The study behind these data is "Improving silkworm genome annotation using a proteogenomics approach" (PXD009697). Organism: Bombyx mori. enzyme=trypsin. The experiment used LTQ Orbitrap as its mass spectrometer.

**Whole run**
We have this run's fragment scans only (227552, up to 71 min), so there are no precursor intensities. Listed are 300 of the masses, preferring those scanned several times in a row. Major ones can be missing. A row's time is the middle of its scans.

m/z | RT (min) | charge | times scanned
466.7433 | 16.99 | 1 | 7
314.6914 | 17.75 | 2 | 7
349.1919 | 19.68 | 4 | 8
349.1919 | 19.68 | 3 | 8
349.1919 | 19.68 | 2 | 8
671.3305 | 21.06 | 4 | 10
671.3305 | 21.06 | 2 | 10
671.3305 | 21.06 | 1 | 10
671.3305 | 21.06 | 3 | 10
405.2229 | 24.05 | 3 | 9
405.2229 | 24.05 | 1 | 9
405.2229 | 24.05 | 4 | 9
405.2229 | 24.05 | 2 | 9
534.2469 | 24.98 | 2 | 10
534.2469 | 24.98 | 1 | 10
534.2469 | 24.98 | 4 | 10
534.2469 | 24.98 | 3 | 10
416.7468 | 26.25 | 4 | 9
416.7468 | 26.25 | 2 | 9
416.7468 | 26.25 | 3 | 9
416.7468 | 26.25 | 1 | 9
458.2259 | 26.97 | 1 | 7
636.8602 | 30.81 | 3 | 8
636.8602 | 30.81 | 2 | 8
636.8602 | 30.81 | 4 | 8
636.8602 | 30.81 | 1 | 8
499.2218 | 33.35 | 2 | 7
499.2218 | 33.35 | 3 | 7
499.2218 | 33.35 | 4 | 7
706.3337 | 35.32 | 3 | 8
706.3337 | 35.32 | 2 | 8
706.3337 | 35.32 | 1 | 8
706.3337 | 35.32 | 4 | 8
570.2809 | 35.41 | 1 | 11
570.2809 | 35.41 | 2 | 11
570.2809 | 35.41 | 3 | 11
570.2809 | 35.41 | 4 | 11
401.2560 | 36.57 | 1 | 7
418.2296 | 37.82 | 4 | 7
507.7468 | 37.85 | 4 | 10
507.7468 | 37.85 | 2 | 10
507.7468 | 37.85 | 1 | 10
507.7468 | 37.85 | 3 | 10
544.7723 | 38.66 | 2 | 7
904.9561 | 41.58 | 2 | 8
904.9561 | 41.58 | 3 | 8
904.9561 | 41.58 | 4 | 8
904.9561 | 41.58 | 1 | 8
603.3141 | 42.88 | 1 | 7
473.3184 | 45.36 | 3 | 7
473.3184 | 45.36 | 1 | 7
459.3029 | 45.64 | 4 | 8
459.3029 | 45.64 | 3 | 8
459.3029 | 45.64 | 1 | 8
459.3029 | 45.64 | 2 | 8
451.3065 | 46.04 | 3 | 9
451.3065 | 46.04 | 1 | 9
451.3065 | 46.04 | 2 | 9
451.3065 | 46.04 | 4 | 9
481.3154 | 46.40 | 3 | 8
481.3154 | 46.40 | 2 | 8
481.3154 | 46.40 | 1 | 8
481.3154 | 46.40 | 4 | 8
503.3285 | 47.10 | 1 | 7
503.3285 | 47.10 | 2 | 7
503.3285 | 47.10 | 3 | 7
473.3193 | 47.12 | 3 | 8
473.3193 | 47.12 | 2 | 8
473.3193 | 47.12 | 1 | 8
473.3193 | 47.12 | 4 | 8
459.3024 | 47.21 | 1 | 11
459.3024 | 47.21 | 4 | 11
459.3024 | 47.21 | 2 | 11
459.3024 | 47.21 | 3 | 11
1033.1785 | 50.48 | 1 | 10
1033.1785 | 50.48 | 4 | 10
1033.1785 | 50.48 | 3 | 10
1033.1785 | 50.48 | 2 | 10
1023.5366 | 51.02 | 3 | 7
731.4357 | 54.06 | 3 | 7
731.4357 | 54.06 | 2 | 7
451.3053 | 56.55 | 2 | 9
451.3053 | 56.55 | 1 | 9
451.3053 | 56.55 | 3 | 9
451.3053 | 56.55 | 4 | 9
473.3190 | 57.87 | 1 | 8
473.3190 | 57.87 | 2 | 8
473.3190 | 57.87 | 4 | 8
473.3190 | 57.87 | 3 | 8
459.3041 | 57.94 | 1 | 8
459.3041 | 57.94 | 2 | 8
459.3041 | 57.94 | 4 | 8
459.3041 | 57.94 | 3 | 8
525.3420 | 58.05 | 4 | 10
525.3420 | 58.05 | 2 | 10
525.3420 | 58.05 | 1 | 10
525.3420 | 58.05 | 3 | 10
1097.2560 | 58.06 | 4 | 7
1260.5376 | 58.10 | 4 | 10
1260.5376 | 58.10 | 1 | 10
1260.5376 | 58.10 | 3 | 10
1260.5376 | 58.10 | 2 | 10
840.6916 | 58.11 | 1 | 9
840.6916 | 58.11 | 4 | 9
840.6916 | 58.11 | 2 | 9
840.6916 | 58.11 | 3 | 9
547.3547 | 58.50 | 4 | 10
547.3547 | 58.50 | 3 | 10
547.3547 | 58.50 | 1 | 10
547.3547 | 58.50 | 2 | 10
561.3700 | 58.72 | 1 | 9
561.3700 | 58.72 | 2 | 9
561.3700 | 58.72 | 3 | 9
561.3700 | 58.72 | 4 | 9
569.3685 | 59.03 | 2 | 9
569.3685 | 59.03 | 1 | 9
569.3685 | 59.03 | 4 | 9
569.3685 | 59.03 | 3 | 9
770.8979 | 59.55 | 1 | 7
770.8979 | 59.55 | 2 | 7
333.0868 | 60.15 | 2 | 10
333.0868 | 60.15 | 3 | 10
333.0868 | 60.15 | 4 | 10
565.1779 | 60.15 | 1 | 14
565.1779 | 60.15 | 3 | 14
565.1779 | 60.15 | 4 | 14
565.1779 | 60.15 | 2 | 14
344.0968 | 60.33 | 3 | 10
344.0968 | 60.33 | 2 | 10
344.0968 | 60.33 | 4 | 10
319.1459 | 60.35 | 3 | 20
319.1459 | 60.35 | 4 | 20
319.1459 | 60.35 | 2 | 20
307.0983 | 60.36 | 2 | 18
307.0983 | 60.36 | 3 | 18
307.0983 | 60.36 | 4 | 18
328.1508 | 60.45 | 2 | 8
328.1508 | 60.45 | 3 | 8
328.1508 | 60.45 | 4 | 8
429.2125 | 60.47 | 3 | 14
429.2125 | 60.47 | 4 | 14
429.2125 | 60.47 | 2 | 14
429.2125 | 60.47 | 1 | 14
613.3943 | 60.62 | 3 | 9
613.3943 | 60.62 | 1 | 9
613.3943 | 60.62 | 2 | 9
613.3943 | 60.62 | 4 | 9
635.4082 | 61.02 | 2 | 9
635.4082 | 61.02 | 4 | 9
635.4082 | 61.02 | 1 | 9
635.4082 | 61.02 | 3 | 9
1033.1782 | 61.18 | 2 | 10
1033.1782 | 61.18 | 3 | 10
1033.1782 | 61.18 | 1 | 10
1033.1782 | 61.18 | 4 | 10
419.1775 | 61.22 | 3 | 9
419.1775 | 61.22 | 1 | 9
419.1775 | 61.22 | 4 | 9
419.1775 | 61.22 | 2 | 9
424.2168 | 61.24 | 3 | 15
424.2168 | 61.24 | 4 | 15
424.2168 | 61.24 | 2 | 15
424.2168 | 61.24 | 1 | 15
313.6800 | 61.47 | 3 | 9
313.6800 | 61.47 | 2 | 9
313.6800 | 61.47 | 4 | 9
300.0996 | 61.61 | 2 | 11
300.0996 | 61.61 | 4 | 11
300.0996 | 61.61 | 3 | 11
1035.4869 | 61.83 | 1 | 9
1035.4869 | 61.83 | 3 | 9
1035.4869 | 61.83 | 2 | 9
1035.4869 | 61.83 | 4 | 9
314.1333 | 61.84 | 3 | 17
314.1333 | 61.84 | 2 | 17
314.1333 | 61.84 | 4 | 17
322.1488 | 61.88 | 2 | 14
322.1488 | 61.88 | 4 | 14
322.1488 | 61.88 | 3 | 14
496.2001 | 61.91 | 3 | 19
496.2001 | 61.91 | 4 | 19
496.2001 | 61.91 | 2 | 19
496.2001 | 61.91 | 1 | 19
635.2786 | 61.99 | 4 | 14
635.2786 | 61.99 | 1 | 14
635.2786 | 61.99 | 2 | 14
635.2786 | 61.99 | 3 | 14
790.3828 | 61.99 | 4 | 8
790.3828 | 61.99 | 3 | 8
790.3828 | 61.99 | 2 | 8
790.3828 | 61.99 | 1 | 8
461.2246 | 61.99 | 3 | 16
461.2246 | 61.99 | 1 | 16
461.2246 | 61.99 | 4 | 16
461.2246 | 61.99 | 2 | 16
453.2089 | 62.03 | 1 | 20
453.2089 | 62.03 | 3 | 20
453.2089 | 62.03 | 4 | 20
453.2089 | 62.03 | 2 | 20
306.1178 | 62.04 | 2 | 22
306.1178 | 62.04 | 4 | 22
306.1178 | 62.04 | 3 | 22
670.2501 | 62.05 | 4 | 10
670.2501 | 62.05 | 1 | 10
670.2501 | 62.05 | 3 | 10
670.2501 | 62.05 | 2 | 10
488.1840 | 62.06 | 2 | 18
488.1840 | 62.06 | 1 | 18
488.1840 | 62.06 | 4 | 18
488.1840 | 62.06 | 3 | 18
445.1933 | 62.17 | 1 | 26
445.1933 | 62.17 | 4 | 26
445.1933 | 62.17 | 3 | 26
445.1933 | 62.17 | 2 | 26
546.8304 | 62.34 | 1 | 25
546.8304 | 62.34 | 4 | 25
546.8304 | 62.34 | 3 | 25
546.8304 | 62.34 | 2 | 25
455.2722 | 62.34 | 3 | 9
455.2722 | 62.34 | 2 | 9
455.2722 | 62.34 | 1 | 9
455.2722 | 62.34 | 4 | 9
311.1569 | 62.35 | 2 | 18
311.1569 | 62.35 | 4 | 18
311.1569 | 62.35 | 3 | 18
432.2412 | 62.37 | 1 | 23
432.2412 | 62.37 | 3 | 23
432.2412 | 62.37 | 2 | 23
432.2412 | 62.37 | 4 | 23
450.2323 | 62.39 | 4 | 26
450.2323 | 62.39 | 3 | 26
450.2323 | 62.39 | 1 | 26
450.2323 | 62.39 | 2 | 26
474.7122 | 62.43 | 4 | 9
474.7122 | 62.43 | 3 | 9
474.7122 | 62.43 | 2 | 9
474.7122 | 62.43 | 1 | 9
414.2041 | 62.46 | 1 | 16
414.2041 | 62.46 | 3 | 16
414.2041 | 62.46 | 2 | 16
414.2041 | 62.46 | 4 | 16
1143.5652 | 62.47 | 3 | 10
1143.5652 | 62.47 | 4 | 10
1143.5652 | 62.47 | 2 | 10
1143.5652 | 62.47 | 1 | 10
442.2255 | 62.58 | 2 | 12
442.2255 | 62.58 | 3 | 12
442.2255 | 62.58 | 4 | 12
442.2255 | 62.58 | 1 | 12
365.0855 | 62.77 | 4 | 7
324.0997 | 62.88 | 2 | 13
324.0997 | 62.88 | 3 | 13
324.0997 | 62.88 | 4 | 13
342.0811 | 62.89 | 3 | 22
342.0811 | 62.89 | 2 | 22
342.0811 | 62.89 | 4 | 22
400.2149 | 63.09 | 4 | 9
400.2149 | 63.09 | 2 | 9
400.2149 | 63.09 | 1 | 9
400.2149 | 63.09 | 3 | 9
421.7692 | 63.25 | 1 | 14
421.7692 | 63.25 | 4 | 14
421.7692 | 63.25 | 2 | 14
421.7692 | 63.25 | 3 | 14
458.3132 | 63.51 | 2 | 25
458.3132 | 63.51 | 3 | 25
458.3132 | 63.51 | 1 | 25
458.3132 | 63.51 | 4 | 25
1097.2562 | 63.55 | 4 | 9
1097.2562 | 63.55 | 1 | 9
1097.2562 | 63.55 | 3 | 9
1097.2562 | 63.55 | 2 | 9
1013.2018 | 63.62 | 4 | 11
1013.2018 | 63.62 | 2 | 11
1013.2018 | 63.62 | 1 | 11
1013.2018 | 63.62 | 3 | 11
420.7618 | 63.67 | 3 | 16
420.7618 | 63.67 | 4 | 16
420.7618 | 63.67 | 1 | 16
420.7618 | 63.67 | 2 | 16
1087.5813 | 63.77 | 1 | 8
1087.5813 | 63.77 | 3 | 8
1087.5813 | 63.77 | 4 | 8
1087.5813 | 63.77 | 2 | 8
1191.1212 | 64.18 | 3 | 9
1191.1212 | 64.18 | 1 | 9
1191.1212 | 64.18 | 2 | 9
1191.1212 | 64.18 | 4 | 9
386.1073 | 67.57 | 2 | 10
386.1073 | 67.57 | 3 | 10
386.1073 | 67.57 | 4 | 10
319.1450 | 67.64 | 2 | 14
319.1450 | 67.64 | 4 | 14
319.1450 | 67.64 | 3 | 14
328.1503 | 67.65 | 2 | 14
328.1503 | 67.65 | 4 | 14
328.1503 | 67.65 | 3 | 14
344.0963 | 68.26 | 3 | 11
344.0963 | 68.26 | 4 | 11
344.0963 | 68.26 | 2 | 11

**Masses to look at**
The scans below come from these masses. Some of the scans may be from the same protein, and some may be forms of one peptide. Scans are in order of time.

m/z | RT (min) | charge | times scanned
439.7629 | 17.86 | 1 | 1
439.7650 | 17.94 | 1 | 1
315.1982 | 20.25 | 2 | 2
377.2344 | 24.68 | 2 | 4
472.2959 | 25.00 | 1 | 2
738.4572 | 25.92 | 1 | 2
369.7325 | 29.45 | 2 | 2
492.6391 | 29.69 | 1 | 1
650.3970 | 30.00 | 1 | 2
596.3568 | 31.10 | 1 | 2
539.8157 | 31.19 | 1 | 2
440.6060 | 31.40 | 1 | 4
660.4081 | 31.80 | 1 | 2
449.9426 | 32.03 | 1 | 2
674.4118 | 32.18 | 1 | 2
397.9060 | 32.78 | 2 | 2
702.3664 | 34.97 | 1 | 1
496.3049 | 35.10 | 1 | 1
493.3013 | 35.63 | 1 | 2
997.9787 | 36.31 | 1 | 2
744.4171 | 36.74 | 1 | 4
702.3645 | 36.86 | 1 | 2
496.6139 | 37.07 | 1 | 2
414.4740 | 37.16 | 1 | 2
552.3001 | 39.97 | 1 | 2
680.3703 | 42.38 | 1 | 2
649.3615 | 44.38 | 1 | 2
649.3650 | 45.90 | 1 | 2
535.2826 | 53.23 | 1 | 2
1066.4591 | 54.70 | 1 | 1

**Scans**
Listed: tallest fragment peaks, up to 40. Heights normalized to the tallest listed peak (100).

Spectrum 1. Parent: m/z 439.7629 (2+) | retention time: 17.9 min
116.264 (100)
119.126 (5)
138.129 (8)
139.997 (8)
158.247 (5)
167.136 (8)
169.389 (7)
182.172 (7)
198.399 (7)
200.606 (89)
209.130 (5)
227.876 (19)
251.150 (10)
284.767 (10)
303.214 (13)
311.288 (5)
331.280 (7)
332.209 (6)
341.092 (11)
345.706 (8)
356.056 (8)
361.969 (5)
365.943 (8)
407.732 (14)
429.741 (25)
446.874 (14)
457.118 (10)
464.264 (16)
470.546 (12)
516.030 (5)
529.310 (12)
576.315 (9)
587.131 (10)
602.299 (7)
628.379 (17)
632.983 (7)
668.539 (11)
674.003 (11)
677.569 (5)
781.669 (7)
Top hit: HLVPEKR, less likely
Labelled peaks:
b2: 251.150
y2: 303.214
b3-H2O: 332.209
y4: 529.310
b5: 576.315
y5: 628.379

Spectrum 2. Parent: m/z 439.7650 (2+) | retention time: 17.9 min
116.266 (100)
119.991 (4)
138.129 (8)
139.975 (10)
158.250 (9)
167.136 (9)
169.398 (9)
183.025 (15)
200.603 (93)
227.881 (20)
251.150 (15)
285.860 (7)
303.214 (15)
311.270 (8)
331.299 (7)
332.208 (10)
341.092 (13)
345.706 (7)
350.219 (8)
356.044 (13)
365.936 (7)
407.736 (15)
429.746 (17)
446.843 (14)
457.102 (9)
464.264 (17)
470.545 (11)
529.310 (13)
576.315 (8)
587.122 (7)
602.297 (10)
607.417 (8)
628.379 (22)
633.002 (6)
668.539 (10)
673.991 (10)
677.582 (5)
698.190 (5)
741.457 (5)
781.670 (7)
Top hit: HLVPEKR, highly likely
Labelled peaks:
b2: 251.150
y2: 303.214
b3-H2O: 332.208
b3: 350.219
y4: 529.310
b5: 576.315
y5: 628.379
y6: 741.457

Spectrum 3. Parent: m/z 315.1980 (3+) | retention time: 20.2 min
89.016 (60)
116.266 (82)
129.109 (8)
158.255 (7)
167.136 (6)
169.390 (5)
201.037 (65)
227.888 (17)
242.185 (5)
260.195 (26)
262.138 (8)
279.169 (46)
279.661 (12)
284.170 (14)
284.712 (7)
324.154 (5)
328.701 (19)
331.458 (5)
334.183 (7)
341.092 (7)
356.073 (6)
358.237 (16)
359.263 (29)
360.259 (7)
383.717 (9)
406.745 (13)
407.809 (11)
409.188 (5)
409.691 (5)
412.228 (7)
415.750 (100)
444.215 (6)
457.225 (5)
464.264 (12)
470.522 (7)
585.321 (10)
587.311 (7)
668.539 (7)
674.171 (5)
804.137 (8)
Top hit: LDKEVVIK, almost certain
Labelled peaks:
y2-H2O: 242.185
y2: 260.195
b6-NH3(2+): 334.183
y6(2+): 358.237
y3: 359.263
y7-H2O(2+): 406.745
y7(2+): 415.750
b5: 585.321

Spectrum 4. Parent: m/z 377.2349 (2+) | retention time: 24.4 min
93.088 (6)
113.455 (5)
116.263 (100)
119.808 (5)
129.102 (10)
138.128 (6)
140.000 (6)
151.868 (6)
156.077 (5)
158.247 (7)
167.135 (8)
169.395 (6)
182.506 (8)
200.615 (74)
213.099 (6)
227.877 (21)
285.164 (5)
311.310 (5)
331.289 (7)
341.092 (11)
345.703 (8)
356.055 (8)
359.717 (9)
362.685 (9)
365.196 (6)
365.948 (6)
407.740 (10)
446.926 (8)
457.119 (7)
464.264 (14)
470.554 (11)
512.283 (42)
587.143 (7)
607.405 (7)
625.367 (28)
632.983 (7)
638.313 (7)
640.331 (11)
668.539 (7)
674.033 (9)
Top hit: KLSIVGH, highly likely
Labelled peaks:
y1: 156.077
y2: 213.099
y5: 512.283
y6: 625.367

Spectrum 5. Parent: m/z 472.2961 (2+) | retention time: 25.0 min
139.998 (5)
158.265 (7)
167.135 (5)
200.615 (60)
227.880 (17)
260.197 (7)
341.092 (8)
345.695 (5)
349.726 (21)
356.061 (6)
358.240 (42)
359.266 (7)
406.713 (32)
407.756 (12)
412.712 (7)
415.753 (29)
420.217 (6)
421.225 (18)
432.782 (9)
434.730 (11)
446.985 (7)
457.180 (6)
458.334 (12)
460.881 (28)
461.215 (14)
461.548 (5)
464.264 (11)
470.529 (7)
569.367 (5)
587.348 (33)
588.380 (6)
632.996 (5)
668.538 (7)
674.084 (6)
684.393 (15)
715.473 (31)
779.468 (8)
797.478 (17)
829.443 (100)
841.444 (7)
The same neutral mass as scan 3, at another charge, but 5 min later. Recurring here: scan 3's y2, y3, y6(2+) and y7(2+).
Top hit: LDKEVVIK, almost certain
Labelled peaks:
y2: 260.197
y6-NH3(2+): 349.726
y6(2+): 358.240
y3: 359.266
y7(2+): 415.753
y4: 458.334
y5-H2O: 569.367
b6: 684.393
y6: 715.473
b7-H2O: 779.468
b7: 797.478

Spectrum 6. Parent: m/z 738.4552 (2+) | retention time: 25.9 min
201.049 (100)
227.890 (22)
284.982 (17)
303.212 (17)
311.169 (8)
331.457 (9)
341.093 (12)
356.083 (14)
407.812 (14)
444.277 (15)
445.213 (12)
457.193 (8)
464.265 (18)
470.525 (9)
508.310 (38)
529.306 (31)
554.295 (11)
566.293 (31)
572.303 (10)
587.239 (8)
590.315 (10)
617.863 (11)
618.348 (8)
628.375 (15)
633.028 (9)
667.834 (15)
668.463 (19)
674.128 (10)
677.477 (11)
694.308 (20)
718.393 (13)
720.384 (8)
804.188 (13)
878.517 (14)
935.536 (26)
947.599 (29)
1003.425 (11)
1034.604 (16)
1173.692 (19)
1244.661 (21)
Compared with scan 2, this peptide measures about 597.38 Da heavier. Shared peaks include that scan's y2, y4 and y5. Shifted by that mass: scan 2's b3 to 947.599 (b9 here), b5 to 1173.692 (b11 here).
Top hit: KLSIVGHLVPEKR, almost certain
Labelled peaks:
y2: 303.212
y4: 529.306
y11(2+): 617.863
y5: 628.375
y7: 878.517
y8: 935.536
b9: 947.599
y9: 1034.604
b11: 1173.692

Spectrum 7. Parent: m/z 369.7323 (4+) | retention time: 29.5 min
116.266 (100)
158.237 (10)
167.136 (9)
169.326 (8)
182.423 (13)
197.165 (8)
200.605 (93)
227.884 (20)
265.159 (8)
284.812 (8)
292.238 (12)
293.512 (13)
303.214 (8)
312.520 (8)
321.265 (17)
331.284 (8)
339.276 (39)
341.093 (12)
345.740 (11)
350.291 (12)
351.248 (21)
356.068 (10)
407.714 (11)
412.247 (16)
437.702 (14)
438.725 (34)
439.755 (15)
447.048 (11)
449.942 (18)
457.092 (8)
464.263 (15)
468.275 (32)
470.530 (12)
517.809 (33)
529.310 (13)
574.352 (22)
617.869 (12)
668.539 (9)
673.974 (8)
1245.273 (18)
The same neutral mass as scan 6, in a different charge state, but 4 min later. Shared peaks include scan 6's y2, y4 and y11(2+).
Top hit: KLSIVGHLVPEKR, almost certain
Labelled peaks:
y4(2+): 265.159
y7(3+): 293.512
y2: 303.214
y8(3+): 312.520
y11(3+): 412.247
y12(3+): 449.942
y8(2+): 468.275
y9(2+): 517.809
y4: 529.310
y10(2+): 574.352
y11(2+): 617.869

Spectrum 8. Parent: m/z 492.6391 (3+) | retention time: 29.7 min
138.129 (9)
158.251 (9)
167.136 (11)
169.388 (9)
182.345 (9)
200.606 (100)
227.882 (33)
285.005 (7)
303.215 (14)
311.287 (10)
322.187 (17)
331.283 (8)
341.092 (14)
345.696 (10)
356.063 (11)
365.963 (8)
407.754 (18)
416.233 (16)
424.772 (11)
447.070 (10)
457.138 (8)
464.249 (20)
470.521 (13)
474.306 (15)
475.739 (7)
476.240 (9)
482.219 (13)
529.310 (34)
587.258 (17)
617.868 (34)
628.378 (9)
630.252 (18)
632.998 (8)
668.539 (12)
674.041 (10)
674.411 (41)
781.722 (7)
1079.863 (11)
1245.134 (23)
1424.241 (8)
The same neutral mass as scan 6, at another charge, but 4 min later. Recurring here: scan 6's y2, y4, y5 and y11(2+).
Top hit: KLSIVGHLVPEKR, highly likely
Labelled peaks:
y2: 303.215
b8(2+): 424.772
b9(2+): 474.306
y4: 529.310
y11(2+): 617.868
y5: 628.378
y12(2+): 674.411

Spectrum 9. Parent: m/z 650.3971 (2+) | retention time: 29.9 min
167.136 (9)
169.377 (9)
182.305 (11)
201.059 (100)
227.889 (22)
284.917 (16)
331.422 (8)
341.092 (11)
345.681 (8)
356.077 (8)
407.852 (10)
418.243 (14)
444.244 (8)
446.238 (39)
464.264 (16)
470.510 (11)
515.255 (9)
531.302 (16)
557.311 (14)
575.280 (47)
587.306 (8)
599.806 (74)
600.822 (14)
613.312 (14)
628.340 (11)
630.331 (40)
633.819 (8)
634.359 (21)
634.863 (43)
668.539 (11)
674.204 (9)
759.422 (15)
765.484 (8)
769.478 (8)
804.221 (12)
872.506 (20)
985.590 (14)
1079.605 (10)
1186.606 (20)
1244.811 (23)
Top hit: VSKLLLDVSPTK, highly likely
Labelled peaks:
y6-H2O: 628.340
y7: 759.422
b7: 769.478
y8: 872.506
y9: 985.590

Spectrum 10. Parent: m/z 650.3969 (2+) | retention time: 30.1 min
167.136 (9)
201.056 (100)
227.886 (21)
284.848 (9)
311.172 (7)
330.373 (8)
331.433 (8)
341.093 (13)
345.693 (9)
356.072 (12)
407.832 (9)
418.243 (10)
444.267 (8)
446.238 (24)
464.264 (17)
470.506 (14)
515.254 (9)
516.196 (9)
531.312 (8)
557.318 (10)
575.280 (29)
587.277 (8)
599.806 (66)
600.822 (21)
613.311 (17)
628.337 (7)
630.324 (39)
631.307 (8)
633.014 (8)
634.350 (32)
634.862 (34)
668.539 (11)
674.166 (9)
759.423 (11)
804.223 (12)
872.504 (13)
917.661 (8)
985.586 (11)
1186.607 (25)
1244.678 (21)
Same precursor as scan 9 and at about the same time. The peaks in common include that scan's y7, y8 and y9.
Top hit: VSKLLLDVSPTK, highly likely
Labelled peaks:
y5: 531.312
y6-H2O: 628.337
y7: 759.423
y8: 872.504
y9: 985.586

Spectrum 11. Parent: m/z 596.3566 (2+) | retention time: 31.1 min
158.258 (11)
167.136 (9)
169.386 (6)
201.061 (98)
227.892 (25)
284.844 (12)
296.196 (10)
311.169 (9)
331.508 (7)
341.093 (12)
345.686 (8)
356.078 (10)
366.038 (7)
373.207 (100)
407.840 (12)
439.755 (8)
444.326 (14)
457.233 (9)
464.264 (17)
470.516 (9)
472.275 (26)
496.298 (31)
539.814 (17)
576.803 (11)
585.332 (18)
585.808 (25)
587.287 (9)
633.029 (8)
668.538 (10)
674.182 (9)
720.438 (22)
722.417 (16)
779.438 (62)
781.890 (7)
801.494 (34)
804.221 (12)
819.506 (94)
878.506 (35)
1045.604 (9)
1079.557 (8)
Top hit: LSIVGHLVPEK, almost certain
Labelled peaks:
b3-H2O: 296.196
y3: 373.207
y8(2+): 439.755
y4: 472.275
y9(2+): 496.298
y10(2+): 539.814
b7: 720.438
y6: 722.417
y7: 779.438
b8-H2O: 801.494
b8: 819.506
y8: 878.506
b10: 1045.604

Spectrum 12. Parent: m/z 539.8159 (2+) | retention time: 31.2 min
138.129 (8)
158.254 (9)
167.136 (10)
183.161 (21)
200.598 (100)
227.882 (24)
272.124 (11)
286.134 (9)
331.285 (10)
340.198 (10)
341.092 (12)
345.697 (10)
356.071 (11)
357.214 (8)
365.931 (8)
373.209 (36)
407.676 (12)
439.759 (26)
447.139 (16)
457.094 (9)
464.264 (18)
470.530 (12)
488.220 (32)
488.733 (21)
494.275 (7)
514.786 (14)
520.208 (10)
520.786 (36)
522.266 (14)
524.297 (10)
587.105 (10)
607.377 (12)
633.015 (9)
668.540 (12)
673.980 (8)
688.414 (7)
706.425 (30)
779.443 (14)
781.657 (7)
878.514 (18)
Against scan 11, this peptide measures about 113.08 Da lighter. Shared peaks include scan 11's y3, y7, y8 and y8(2+). Moved by the same mass: that scan's b8 to 706.425 (b7 here).
Top hit: SIVGHLVPEK, almost certain
Labelled peaks:
b4: 357.214
y3: 373.209
y8(2+): 439.759
b5: 494.275
b7-H2O: 688.414
b7: 706.425
y7: 779.443
y8: 878.514

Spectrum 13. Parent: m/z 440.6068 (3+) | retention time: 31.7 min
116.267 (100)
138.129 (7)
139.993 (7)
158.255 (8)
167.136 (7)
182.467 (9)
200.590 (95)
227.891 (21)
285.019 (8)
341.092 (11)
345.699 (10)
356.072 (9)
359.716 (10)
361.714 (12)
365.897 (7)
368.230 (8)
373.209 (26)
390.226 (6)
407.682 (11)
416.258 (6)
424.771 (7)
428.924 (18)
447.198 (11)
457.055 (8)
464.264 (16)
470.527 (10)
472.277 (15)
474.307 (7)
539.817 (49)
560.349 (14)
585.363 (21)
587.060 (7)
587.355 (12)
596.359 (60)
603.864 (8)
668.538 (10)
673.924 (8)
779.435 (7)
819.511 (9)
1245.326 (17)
Compared with scan 11, this peptide measures about 128.10 Da heavier. Recurring here: scan 11's y3, y4, y7 and y10(2+).
Top hit: KLSIVGHLVPEK, almost certain
Labelled peaks:
b7-NH3(2+): 359.716
y6(2+): 361.714
b7(2+): 368.230
y3: 373.209
y7(2+): 390.226
b8-NH3(2+): 416.258
b8(2+): 424.771
y4: 472.277
b9(2+): 474.307
y10(2+): 539.817
y5: 585.363
b11(2+): 587.355
y11(2+): 596.359
y7: 779.435

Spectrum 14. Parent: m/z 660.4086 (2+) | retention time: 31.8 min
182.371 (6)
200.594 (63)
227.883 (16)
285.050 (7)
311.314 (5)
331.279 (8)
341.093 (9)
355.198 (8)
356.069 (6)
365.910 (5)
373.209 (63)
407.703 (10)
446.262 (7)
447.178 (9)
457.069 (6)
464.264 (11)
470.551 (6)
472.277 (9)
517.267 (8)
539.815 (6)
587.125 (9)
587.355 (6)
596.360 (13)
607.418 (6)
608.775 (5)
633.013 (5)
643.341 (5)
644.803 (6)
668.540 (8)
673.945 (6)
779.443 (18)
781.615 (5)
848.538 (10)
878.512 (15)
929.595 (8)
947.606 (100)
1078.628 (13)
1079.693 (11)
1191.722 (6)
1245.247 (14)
The same neutral mass as scan 13, at another charge and at about the same time. Shared peaks include scan 13's b11(2+), y3, y4, y7, y10(2+) and y11(2+).
Top hit: KLSIVGHLVPEK, highly likely
Labelled peaks:
y3-H2O: 355.198
y3: 373.209
y4: 472.277
y10(2+): 539.815
b11(2+): 587.355
y11(2+): 596.360
y7: 779.443
b8: 848.538
y8: 878.512
b9-H2O: 929.595
b9: 947.606
y10: 1078.628
y11: 1191.722

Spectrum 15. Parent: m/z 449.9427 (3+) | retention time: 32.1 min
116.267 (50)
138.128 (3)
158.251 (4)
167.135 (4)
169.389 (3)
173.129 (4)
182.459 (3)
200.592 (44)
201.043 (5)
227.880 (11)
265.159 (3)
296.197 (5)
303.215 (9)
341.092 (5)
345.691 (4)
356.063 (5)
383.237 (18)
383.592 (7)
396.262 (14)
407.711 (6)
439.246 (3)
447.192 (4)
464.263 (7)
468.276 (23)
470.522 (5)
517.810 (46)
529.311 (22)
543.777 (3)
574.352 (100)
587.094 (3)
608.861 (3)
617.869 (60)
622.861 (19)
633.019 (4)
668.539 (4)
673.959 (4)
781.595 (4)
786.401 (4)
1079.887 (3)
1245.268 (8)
Against scan 8, the neutral mass is about 128.09 Da lighter. The peaks in common include scan 8's y2, y4 and y11(2+).
Top hit: LSIVGHLVPEKR, almost certain
Labelled peaks:
a2: 173.129
y4(2+): 265.159
b3-H2O: 296.197
y2: 303.215
y10(3+): 383.237
y8(2+): 468.276
y9(2+): 517.810
y4: 529.311
y10(2+): 574.352
y11-H2O(2+): 608.861
y11(2+): 617.869

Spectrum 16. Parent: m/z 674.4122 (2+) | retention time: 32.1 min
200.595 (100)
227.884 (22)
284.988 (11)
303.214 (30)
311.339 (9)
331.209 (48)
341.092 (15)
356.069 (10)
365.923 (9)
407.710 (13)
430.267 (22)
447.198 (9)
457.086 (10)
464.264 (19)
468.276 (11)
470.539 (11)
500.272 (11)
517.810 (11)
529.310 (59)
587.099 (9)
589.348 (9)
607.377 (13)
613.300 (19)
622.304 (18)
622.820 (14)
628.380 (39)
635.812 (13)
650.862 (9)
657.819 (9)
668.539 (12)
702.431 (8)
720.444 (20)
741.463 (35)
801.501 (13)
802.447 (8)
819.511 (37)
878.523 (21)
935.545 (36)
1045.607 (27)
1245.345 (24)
The same neutral mass as scan 15, at another charge and at about the same time. Recurring here: scan 15's y2, y4, y8(2+) and y9(2+).
Top hit: LSIVGHLVPEKR, highly likely
Labelled peaks:
y2: 303.214
y8(2+): 468.276
y9(2+): 517.810
y4: 529.310
b6-H2O: 589.348
y5: 628.380
b7-H2O: 702.431
b7: 720.444
y6: 741.463
b8-H2O: 801.501
b8: 819.511
y7: 878.523
y8: 935.545
b10: 1045.607

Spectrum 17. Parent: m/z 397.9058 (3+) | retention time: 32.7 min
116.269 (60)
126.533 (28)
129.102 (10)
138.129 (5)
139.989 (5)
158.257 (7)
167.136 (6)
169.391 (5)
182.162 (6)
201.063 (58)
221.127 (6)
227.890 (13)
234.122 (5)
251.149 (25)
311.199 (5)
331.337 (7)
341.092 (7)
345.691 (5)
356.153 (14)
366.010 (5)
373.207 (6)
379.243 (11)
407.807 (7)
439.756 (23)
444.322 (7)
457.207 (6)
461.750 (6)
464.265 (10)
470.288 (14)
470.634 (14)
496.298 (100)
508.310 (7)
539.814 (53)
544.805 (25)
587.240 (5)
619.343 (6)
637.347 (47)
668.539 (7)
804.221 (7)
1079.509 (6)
The same neutral mass as scan 11, in a different charge state, but 2 min later. Shared peaks include that scan's y3, y8(2+), y9(2+) and y10(2+).
Top hit: LSIVGHLVPEK, highly likely
Labelled peaks:
y1-H2O: 129.102
y3: 373.207
y8(2+): 439.756
y9(2+): 496.298
y10(2+): 539.814

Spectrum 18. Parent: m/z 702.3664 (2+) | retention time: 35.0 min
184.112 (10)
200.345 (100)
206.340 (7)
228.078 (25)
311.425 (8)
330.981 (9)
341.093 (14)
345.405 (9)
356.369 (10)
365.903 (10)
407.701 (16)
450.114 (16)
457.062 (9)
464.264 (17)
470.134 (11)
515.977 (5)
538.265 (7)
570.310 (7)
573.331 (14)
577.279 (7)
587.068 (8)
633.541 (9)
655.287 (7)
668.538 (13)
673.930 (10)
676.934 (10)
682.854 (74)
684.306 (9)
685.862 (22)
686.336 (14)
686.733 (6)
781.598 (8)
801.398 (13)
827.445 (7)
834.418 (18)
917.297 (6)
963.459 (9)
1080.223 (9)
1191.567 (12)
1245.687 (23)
Top hit: VIDLEGTVDVQ(+0.98)SK, about even
Labelled peaks:
b5: 570.310
y5: 577.279
b8: 827.445
y8: 834.418
y9: 963.459
y11: 1191.567

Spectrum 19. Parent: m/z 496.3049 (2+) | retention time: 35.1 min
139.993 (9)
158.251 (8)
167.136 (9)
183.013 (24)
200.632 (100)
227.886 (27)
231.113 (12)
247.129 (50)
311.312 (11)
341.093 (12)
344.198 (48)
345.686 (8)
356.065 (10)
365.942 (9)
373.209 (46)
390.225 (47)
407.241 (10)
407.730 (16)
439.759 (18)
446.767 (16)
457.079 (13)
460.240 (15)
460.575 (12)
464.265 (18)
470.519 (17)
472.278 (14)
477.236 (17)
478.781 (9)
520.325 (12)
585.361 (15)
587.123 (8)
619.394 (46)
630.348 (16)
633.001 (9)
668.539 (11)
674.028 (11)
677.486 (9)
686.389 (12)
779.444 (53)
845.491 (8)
Relative to scan 12, this peptide measures about 87.02 Da lighter. Shared peaks include that scan's y3, y7 and y8(2+). Moved by the same mass: that scan's b5 to 407.241 (b4 here), b7 to 619.394 (b6 here).
Top hit: IVGHLVPEK, highly likely
Labelled peaks:
y3: 373.209
y7(2+): 390.225
b4: 407.241
y8(2+): 439.759
y4: 472.278
b5: 520.325
y5: 585.361
b6: 619.394
y7: 779.444
b8: 845.491

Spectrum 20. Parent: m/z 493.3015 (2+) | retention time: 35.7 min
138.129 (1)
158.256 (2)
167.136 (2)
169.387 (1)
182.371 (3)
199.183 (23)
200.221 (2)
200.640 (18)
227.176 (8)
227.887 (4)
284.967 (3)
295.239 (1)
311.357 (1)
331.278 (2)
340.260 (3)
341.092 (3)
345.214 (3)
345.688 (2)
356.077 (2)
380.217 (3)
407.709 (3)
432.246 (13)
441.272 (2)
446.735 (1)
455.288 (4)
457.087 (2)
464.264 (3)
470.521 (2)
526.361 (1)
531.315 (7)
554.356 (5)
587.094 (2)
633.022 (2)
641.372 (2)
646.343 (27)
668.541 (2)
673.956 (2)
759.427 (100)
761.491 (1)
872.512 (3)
Relative to scan 10, the neutral mass is about 314.19 Da lighter. Shared peaks include that scan's y5, y7 and y8.
Top hit: LLLDVSPTK, almost certain
Labelled peaks:
a2: 199.183
b2: 227.176
b3: 340.260
y3: 345.214
y7(2+): 380.217
y4: 432.246
internal LLDV: 441.272
b4: 455.288
a5: 526.361
y5: 531.315
b5: 554.356
y6: 646.343
y7: 759.427
y8: 872.512

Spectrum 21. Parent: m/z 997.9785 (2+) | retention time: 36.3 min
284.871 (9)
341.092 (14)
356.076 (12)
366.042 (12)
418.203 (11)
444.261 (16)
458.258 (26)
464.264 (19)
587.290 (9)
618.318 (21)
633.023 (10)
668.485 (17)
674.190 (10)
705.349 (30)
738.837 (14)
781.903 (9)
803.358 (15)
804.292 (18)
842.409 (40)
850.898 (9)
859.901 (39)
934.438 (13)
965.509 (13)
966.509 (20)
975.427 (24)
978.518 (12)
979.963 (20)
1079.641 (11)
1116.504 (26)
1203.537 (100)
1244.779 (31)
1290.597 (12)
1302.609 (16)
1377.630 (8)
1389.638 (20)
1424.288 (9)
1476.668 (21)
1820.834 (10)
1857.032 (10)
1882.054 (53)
Top hit: YILESSVSLC[+58.0055]HSSLGADR, highly likely
Labelled peaks:
y4: 418.203
y6: 618.318
y7: 705.349
y14(2+): 738.837
y15(2+): 803.358
y8: 842.409
y16-H2O(2+): 850.898
y16(2+): 859.901
y10: 1116.504
y11: 1203.537
b11: 1290.597
y12: 1302.609
b12: 1377.630
y13: 1389.638
y14: 1476.668
b17: 1820.834

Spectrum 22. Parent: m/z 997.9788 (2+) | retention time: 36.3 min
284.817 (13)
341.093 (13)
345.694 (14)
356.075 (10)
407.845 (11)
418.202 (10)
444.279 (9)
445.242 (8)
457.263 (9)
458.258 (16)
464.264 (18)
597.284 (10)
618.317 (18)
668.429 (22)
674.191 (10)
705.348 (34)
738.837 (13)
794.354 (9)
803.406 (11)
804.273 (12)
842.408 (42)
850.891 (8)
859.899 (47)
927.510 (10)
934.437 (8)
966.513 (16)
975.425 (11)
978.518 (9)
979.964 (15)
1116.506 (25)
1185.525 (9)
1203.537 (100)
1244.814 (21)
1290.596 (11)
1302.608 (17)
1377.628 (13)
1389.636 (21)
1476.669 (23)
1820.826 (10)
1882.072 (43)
The same precursor as scan 21 and at about the same time. The peaks in common include that scan's y8, y10, y11, y12, y13, y14, y14(2+) and y16(2+).
Top hit: YILESSVSLC[+58.0055]HSSLGADR, highly likely
Labelled peaks:
y4: 418.202
y6: 618.317
y7: 705.348
y14(2+): 738.837
y15-H2O(2+): 794.354
y8: 842.408
y16-H2O(2+): 850.891
y16(2+): 859.899
y10: 1116.506
y11-H2O: 1185.525
y11: 1203.537
b11: 1290.596
y12: 1302.608
b12: 1377.628
y13: 1389.636
y14: 1476.669
b17: 1820.826

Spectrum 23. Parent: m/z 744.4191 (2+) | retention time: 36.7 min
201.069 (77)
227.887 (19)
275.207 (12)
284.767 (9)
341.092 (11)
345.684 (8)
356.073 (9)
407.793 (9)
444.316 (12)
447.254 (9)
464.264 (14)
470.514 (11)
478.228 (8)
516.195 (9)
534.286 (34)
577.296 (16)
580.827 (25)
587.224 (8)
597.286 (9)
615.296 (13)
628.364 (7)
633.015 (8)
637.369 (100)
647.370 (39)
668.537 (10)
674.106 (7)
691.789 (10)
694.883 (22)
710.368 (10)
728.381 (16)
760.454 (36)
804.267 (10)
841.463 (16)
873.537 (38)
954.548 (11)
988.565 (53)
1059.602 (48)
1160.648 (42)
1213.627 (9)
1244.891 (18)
Top hit: VDITADIILSGDKK, almost certain
Labelled peaks:
y2: 275.207
y4: 447.254
y5: 534.286
y11(2+): 580.827
b6-H2O: 597.286
b6: 615.296
y12-H2O(2+): 628.364
y12(2+): 637.369
y6: 647.370
y13(2+): 694.883
b7-H2O: 710.368
b7: 728.381
y7: 760.454
b8: 841.463
y8: 873.537
b9: 954.548
y9: 988.565
y10: 1059.602
y11: 1160.648
b12: 1213.627

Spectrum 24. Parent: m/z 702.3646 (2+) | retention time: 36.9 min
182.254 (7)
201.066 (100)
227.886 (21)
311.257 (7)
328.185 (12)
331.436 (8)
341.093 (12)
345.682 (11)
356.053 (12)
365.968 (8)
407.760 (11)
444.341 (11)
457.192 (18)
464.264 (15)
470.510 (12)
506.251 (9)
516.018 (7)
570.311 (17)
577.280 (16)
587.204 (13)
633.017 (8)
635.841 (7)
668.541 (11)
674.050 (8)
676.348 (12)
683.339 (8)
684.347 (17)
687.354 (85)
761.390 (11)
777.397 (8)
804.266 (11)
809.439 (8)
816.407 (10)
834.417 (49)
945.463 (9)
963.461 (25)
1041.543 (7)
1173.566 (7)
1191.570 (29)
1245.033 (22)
Top hit: VIDLEGTVDVQ(+0.98)SK, highly likely
Labelled peaks:
b3: 328.185
b5: 570.311
y5: 577.280
y6: 676.348
y7: 777.397
b8-H2O: 809.439
y8-H2O: 816.407
y8: 834.417
y9: 963.461
b10: 1041.543
y11-H2O: 1173.566
y11: 1191.570

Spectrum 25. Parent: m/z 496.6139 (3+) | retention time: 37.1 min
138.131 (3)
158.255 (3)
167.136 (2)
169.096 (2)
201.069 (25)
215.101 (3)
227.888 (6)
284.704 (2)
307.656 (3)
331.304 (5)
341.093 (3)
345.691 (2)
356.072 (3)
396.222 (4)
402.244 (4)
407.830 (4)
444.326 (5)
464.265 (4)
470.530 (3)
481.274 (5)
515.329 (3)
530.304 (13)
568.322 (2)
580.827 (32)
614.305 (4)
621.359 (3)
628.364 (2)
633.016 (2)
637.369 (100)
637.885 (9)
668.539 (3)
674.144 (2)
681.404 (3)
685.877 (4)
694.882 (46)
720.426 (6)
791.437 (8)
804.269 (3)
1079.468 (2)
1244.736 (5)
The same neutral mass as scan 23, in a different charge state and at about the same time. Shared peaks include scan 23's y11(2+), y12(2+) and y13(2+).
Top hit: VDITADIILSGDKK, highly likely
Labelled peaks:
b2: 215.101
y10(2+): 530.304
y11(2+): 580.827
y12-H2O(2+): 628.364
y12(2+): 637.369
y13-H2O(2+): 685.877
y13(2+): 694.882

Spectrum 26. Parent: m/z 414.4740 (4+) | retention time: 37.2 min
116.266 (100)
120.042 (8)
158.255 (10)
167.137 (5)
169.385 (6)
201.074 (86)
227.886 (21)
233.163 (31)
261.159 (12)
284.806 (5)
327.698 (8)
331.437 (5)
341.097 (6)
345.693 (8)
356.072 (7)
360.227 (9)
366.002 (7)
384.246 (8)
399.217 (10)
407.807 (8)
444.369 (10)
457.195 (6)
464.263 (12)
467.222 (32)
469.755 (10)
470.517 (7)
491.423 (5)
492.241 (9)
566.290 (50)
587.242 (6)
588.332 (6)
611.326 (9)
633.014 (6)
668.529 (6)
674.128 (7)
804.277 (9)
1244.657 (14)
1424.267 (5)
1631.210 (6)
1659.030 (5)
Top hit: no confident match

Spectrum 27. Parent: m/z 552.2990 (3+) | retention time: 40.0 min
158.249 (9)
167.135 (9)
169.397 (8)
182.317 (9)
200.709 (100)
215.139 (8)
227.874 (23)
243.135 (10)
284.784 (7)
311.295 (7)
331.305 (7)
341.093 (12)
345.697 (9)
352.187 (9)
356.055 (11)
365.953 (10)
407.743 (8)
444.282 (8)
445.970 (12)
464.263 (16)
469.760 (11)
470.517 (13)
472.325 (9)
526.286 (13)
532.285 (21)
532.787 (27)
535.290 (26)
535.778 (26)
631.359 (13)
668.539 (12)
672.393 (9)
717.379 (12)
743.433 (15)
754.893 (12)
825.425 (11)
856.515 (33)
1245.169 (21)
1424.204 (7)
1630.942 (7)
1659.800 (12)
Top hit: N(+0.98)IAHGALFLQ(+0.98)DNLVK, less likely / N(+0.98)IAHGALFLQDN(+0.98)LVK, less likely
The fragments leave the site open.
Labelled peaks for the first candidate:
b9(2+): 469.760
y6: 717.379
b14(2+): 754.893
b8: 825.425

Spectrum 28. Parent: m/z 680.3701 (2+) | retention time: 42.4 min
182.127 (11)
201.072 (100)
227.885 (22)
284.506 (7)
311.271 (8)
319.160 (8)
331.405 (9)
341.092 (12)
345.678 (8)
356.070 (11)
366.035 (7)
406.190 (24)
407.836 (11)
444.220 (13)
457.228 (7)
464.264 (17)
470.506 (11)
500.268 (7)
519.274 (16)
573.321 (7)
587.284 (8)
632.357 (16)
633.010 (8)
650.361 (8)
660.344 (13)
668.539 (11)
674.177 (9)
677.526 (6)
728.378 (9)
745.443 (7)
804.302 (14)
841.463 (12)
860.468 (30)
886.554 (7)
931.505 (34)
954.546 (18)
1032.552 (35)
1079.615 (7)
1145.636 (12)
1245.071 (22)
Compared with scan 23, the neutral mass is about 128.10 Da lighter. Recurring here: scan 23's b7, b8 and b9. Shifted by that mass: scan 23's y4 to 319.160 (y3 here), y5 to 406.190 (y4 here), y6 to 519.274 (y5 here), y7 to 632.357 (y6 here), y8 to 745.443 (y7 here).
Top hit: VDITADIILSGDK, almost certain
Labelled peaks:
y3: 319.160
y4: 406.190
b5: 500.268
y5: 519.274
y11(2+): 573.321
y6: 632.357
b7: 728.378
y7: 745.443
b8: 841.463
y8: 860.468
y9: 931.505
b9: 954.546
y10: 1032.552
y11: 1145.636

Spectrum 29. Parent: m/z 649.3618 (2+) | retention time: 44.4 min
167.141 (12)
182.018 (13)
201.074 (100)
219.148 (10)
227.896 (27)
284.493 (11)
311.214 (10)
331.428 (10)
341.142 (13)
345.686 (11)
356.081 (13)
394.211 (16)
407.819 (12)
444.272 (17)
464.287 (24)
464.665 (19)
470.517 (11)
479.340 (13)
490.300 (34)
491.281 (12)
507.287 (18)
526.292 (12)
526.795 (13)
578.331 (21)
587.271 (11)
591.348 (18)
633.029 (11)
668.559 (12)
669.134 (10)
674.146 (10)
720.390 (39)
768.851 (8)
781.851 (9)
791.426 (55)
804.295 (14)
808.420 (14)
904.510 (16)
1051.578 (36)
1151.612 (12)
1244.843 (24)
Top hit: FVFLAQ(+0.98)TPFVK, almost certain
Labelled peaks:
a2: 219.148
b3: 394.211
y4: 490.300
y9(2+): 526.292
y9(2+) M+1: 526.795
b5: 578.331
y5: 591.348
y6: 720.390
y7: 791.426
b7: 808.420
y8: 904.510
y9: 1051.578
b10: 1151.612

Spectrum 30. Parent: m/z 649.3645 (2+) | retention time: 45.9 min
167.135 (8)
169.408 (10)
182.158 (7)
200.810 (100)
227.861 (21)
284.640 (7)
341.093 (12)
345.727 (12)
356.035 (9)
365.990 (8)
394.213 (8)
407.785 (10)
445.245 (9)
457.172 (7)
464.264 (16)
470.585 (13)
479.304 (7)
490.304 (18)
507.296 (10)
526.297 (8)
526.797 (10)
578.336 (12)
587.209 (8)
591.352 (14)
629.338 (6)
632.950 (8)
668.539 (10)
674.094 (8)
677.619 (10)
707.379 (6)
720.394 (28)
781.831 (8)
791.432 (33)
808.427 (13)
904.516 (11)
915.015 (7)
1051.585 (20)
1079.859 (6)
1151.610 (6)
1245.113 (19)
The same precursor as scan 29. Recurring here: scan 29's b10, y4, y5, y6, y7, y8, y9 and y9(2+).
Top hit: FVFLAQ(+0.98)TPFVK, almost certain
Labelled peaks:
b3: 394.213
internal TPFV: 445.245
a4: 479.304
y4: 490.304
b4: 507.296
y9(2+): 526.297
y9(2+) M+1: 526.797
b5: 578.336
y5: 591.352
b6: 707.379
y6: 720.394
y7: 791.432
b7: 808.427
y8: 904.516
y9: 1051.585
b10: 1151.610

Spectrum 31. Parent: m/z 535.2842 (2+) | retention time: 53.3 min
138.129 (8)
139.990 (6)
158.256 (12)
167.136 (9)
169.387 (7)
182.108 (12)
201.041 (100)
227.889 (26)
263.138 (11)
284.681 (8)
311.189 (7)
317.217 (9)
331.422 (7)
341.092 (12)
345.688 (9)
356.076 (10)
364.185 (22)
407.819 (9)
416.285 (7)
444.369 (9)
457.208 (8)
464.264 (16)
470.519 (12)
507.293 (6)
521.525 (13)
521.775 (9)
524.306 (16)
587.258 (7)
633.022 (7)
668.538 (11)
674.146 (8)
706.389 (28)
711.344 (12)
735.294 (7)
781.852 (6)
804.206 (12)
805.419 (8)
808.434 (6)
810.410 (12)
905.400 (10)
Top hit: FVFLAQTPF, less likely
Labelled peaks:
y2: 263.138
y3: 364.185
b4: 507.293
b6: 706.389
y7-H2O: 805.419

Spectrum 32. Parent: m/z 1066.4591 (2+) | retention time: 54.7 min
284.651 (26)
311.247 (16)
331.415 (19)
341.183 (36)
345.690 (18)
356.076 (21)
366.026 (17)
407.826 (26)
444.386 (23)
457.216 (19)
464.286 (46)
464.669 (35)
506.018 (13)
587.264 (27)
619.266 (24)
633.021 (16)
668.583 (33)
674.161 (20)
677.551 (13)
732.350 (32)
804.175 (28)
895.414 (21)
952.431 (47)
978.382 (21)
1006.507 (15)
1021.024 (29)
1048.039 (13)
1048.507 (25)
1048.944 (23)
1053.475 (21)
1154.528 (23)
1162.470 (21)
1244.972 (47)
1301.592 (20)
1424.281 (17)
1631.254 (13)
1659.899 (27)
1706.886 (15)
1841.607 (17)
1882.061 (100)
Top hit: DFQ(+0.98)YFEFTTGYLEEADR, more likely than not
Labelled peaks:
y5: 619.266
y6: 732.350
y7: 895.414
y8: 952.431
b7: 978.382
y9: 1053.475
y10: 1154.528
b9-H2O: 1162.470
y11: 1301.592

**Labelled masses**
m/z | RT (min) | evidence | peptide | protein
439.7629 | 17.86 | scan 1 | HLVPEKR (only a guess) | Apolipophorins (A0A8R2AHC4), if the peptide is right
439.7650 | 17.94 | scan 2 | HLVPEKR | Apolipophorins (A0A8R2AHC4)
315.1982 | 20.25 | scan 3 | LDKEVVIK | Apolipophorins (A0A8R2AHC4)
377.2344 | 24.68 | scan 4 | KLSIVGH | Apolipophorins (A0A8R2AHC4)
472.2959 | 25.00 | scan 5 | LDKEVVIK | Apolipophorins (A0A8R2AHC4)
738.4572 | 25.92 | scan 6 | KLSIVGHLVPEKR | Apolipophorins (A0A8R2AHC4)
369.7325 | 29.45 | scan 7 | KLSIVGHLVPEKR | Apolipophorins (A0A8R2AHC4)
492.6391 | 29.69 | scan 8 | KLSIVGHLVPEKR | Apolipophorins (A0A8R2AHC4)
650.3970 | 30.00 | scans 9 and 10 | VSKLLLDVSPTK | Apolipophorins (A0A8R2AHC4)
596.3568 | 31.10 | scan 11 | LSIVGHLVPEK | Apolipophorins (A0A8R2AHC4)
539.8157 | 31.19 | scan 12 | SIVGHLVPEK | Apolipophorins (A0A8R2AHC4)
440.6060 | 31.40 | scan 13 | KLSIVGHLVPEK | Apolipophorins (A0A8R2AHC4)
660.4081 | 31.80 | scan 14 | KLSIVGHLVPEK | Apolipophorins (A0A8R2AHC4)
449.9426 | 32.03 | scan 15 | LSIVGHLVPEKR | Apolipophorins (A0A8R2AHC4)
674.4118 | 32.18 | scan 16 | LSIVGHLVPEKR | Apolipophorins (A0A8R2AHC4)
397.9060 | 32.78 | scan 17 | LSIVGHLVPEK | Apolipophorins (A0A8R2AHC4)
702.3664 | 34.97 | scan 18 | VIDLEGTVDVQ(+0.98)SK (uncertain) | Apolipophorins (A0A8R2AHC4), if the peptide is right
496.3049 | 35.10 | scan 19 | IVGHLVPEK | Apolipophorins (A0A8R2AHC4)
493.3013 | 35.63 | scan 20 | LLLDVSPTK | Apolipophorins (A0A8R2AHC4)
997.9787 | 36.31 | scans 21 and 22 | YILESSVSLC[+58.0055]HSSLGADR | Apolipophorins (A0A8R2AHC4)
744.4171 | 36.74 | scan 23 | VDITADIILSGDKK | Apolipophorins (A0A8R2AHC4)
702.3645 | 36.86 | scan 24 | VIDLEGTVDVQ(+0.98)SK | Apolipophorins (A0A8R2AHC4)
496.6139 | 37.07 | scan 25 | VDITADIILSGDKK | Apolipophorins (A0A8R2AHC4)
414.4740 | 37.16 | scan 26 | unassigned | -
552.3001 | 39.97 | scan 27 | N(+0.98)IAHGALFLQ(+0.98)DNLVK (only a guess) | Apolipophorins (A0A8R2AHC4), if the peptide is right
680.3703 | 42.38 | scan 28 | VDITADIILSGDK | Apolipophorins (A0A8R2AHC4)
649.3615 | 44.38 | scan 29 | FVFLAQ(+0.98)TPFVK | Apolipophorins (A0A8R2AHC4)
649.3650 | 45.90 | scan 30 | FVFLAQ(+0.98)TPFVK | Apolipophorins (A0A8R2AHC4)
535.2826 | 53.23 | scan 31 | FVFLAQTPF (only a guess) | Apolipophorins (A0A8R2AHC4), if the peptide is right
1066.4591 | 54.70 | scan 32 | DFQ(+0.98)YFEFTTGYLEEADR (uncertain) | Apolipophorins (A0A8R2AHC4), if the peptide is right

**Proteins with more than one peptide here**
- Scans 2, 3, 4, 5, 6, 7, 8, 9, 10, 11, 12, 13, 14, 15, 16, 17, 19, 20, 21, 22, 23, 24, 25, 28, 29 and 30: 16 peptides of Apolipophorins (A0A8R2AHC4). These scans cover residues 2218-2225, 2238-2291 and 2334-2360 of its 3317 residues. Scans 1, 18, 27, 31 and 32 may belong here too.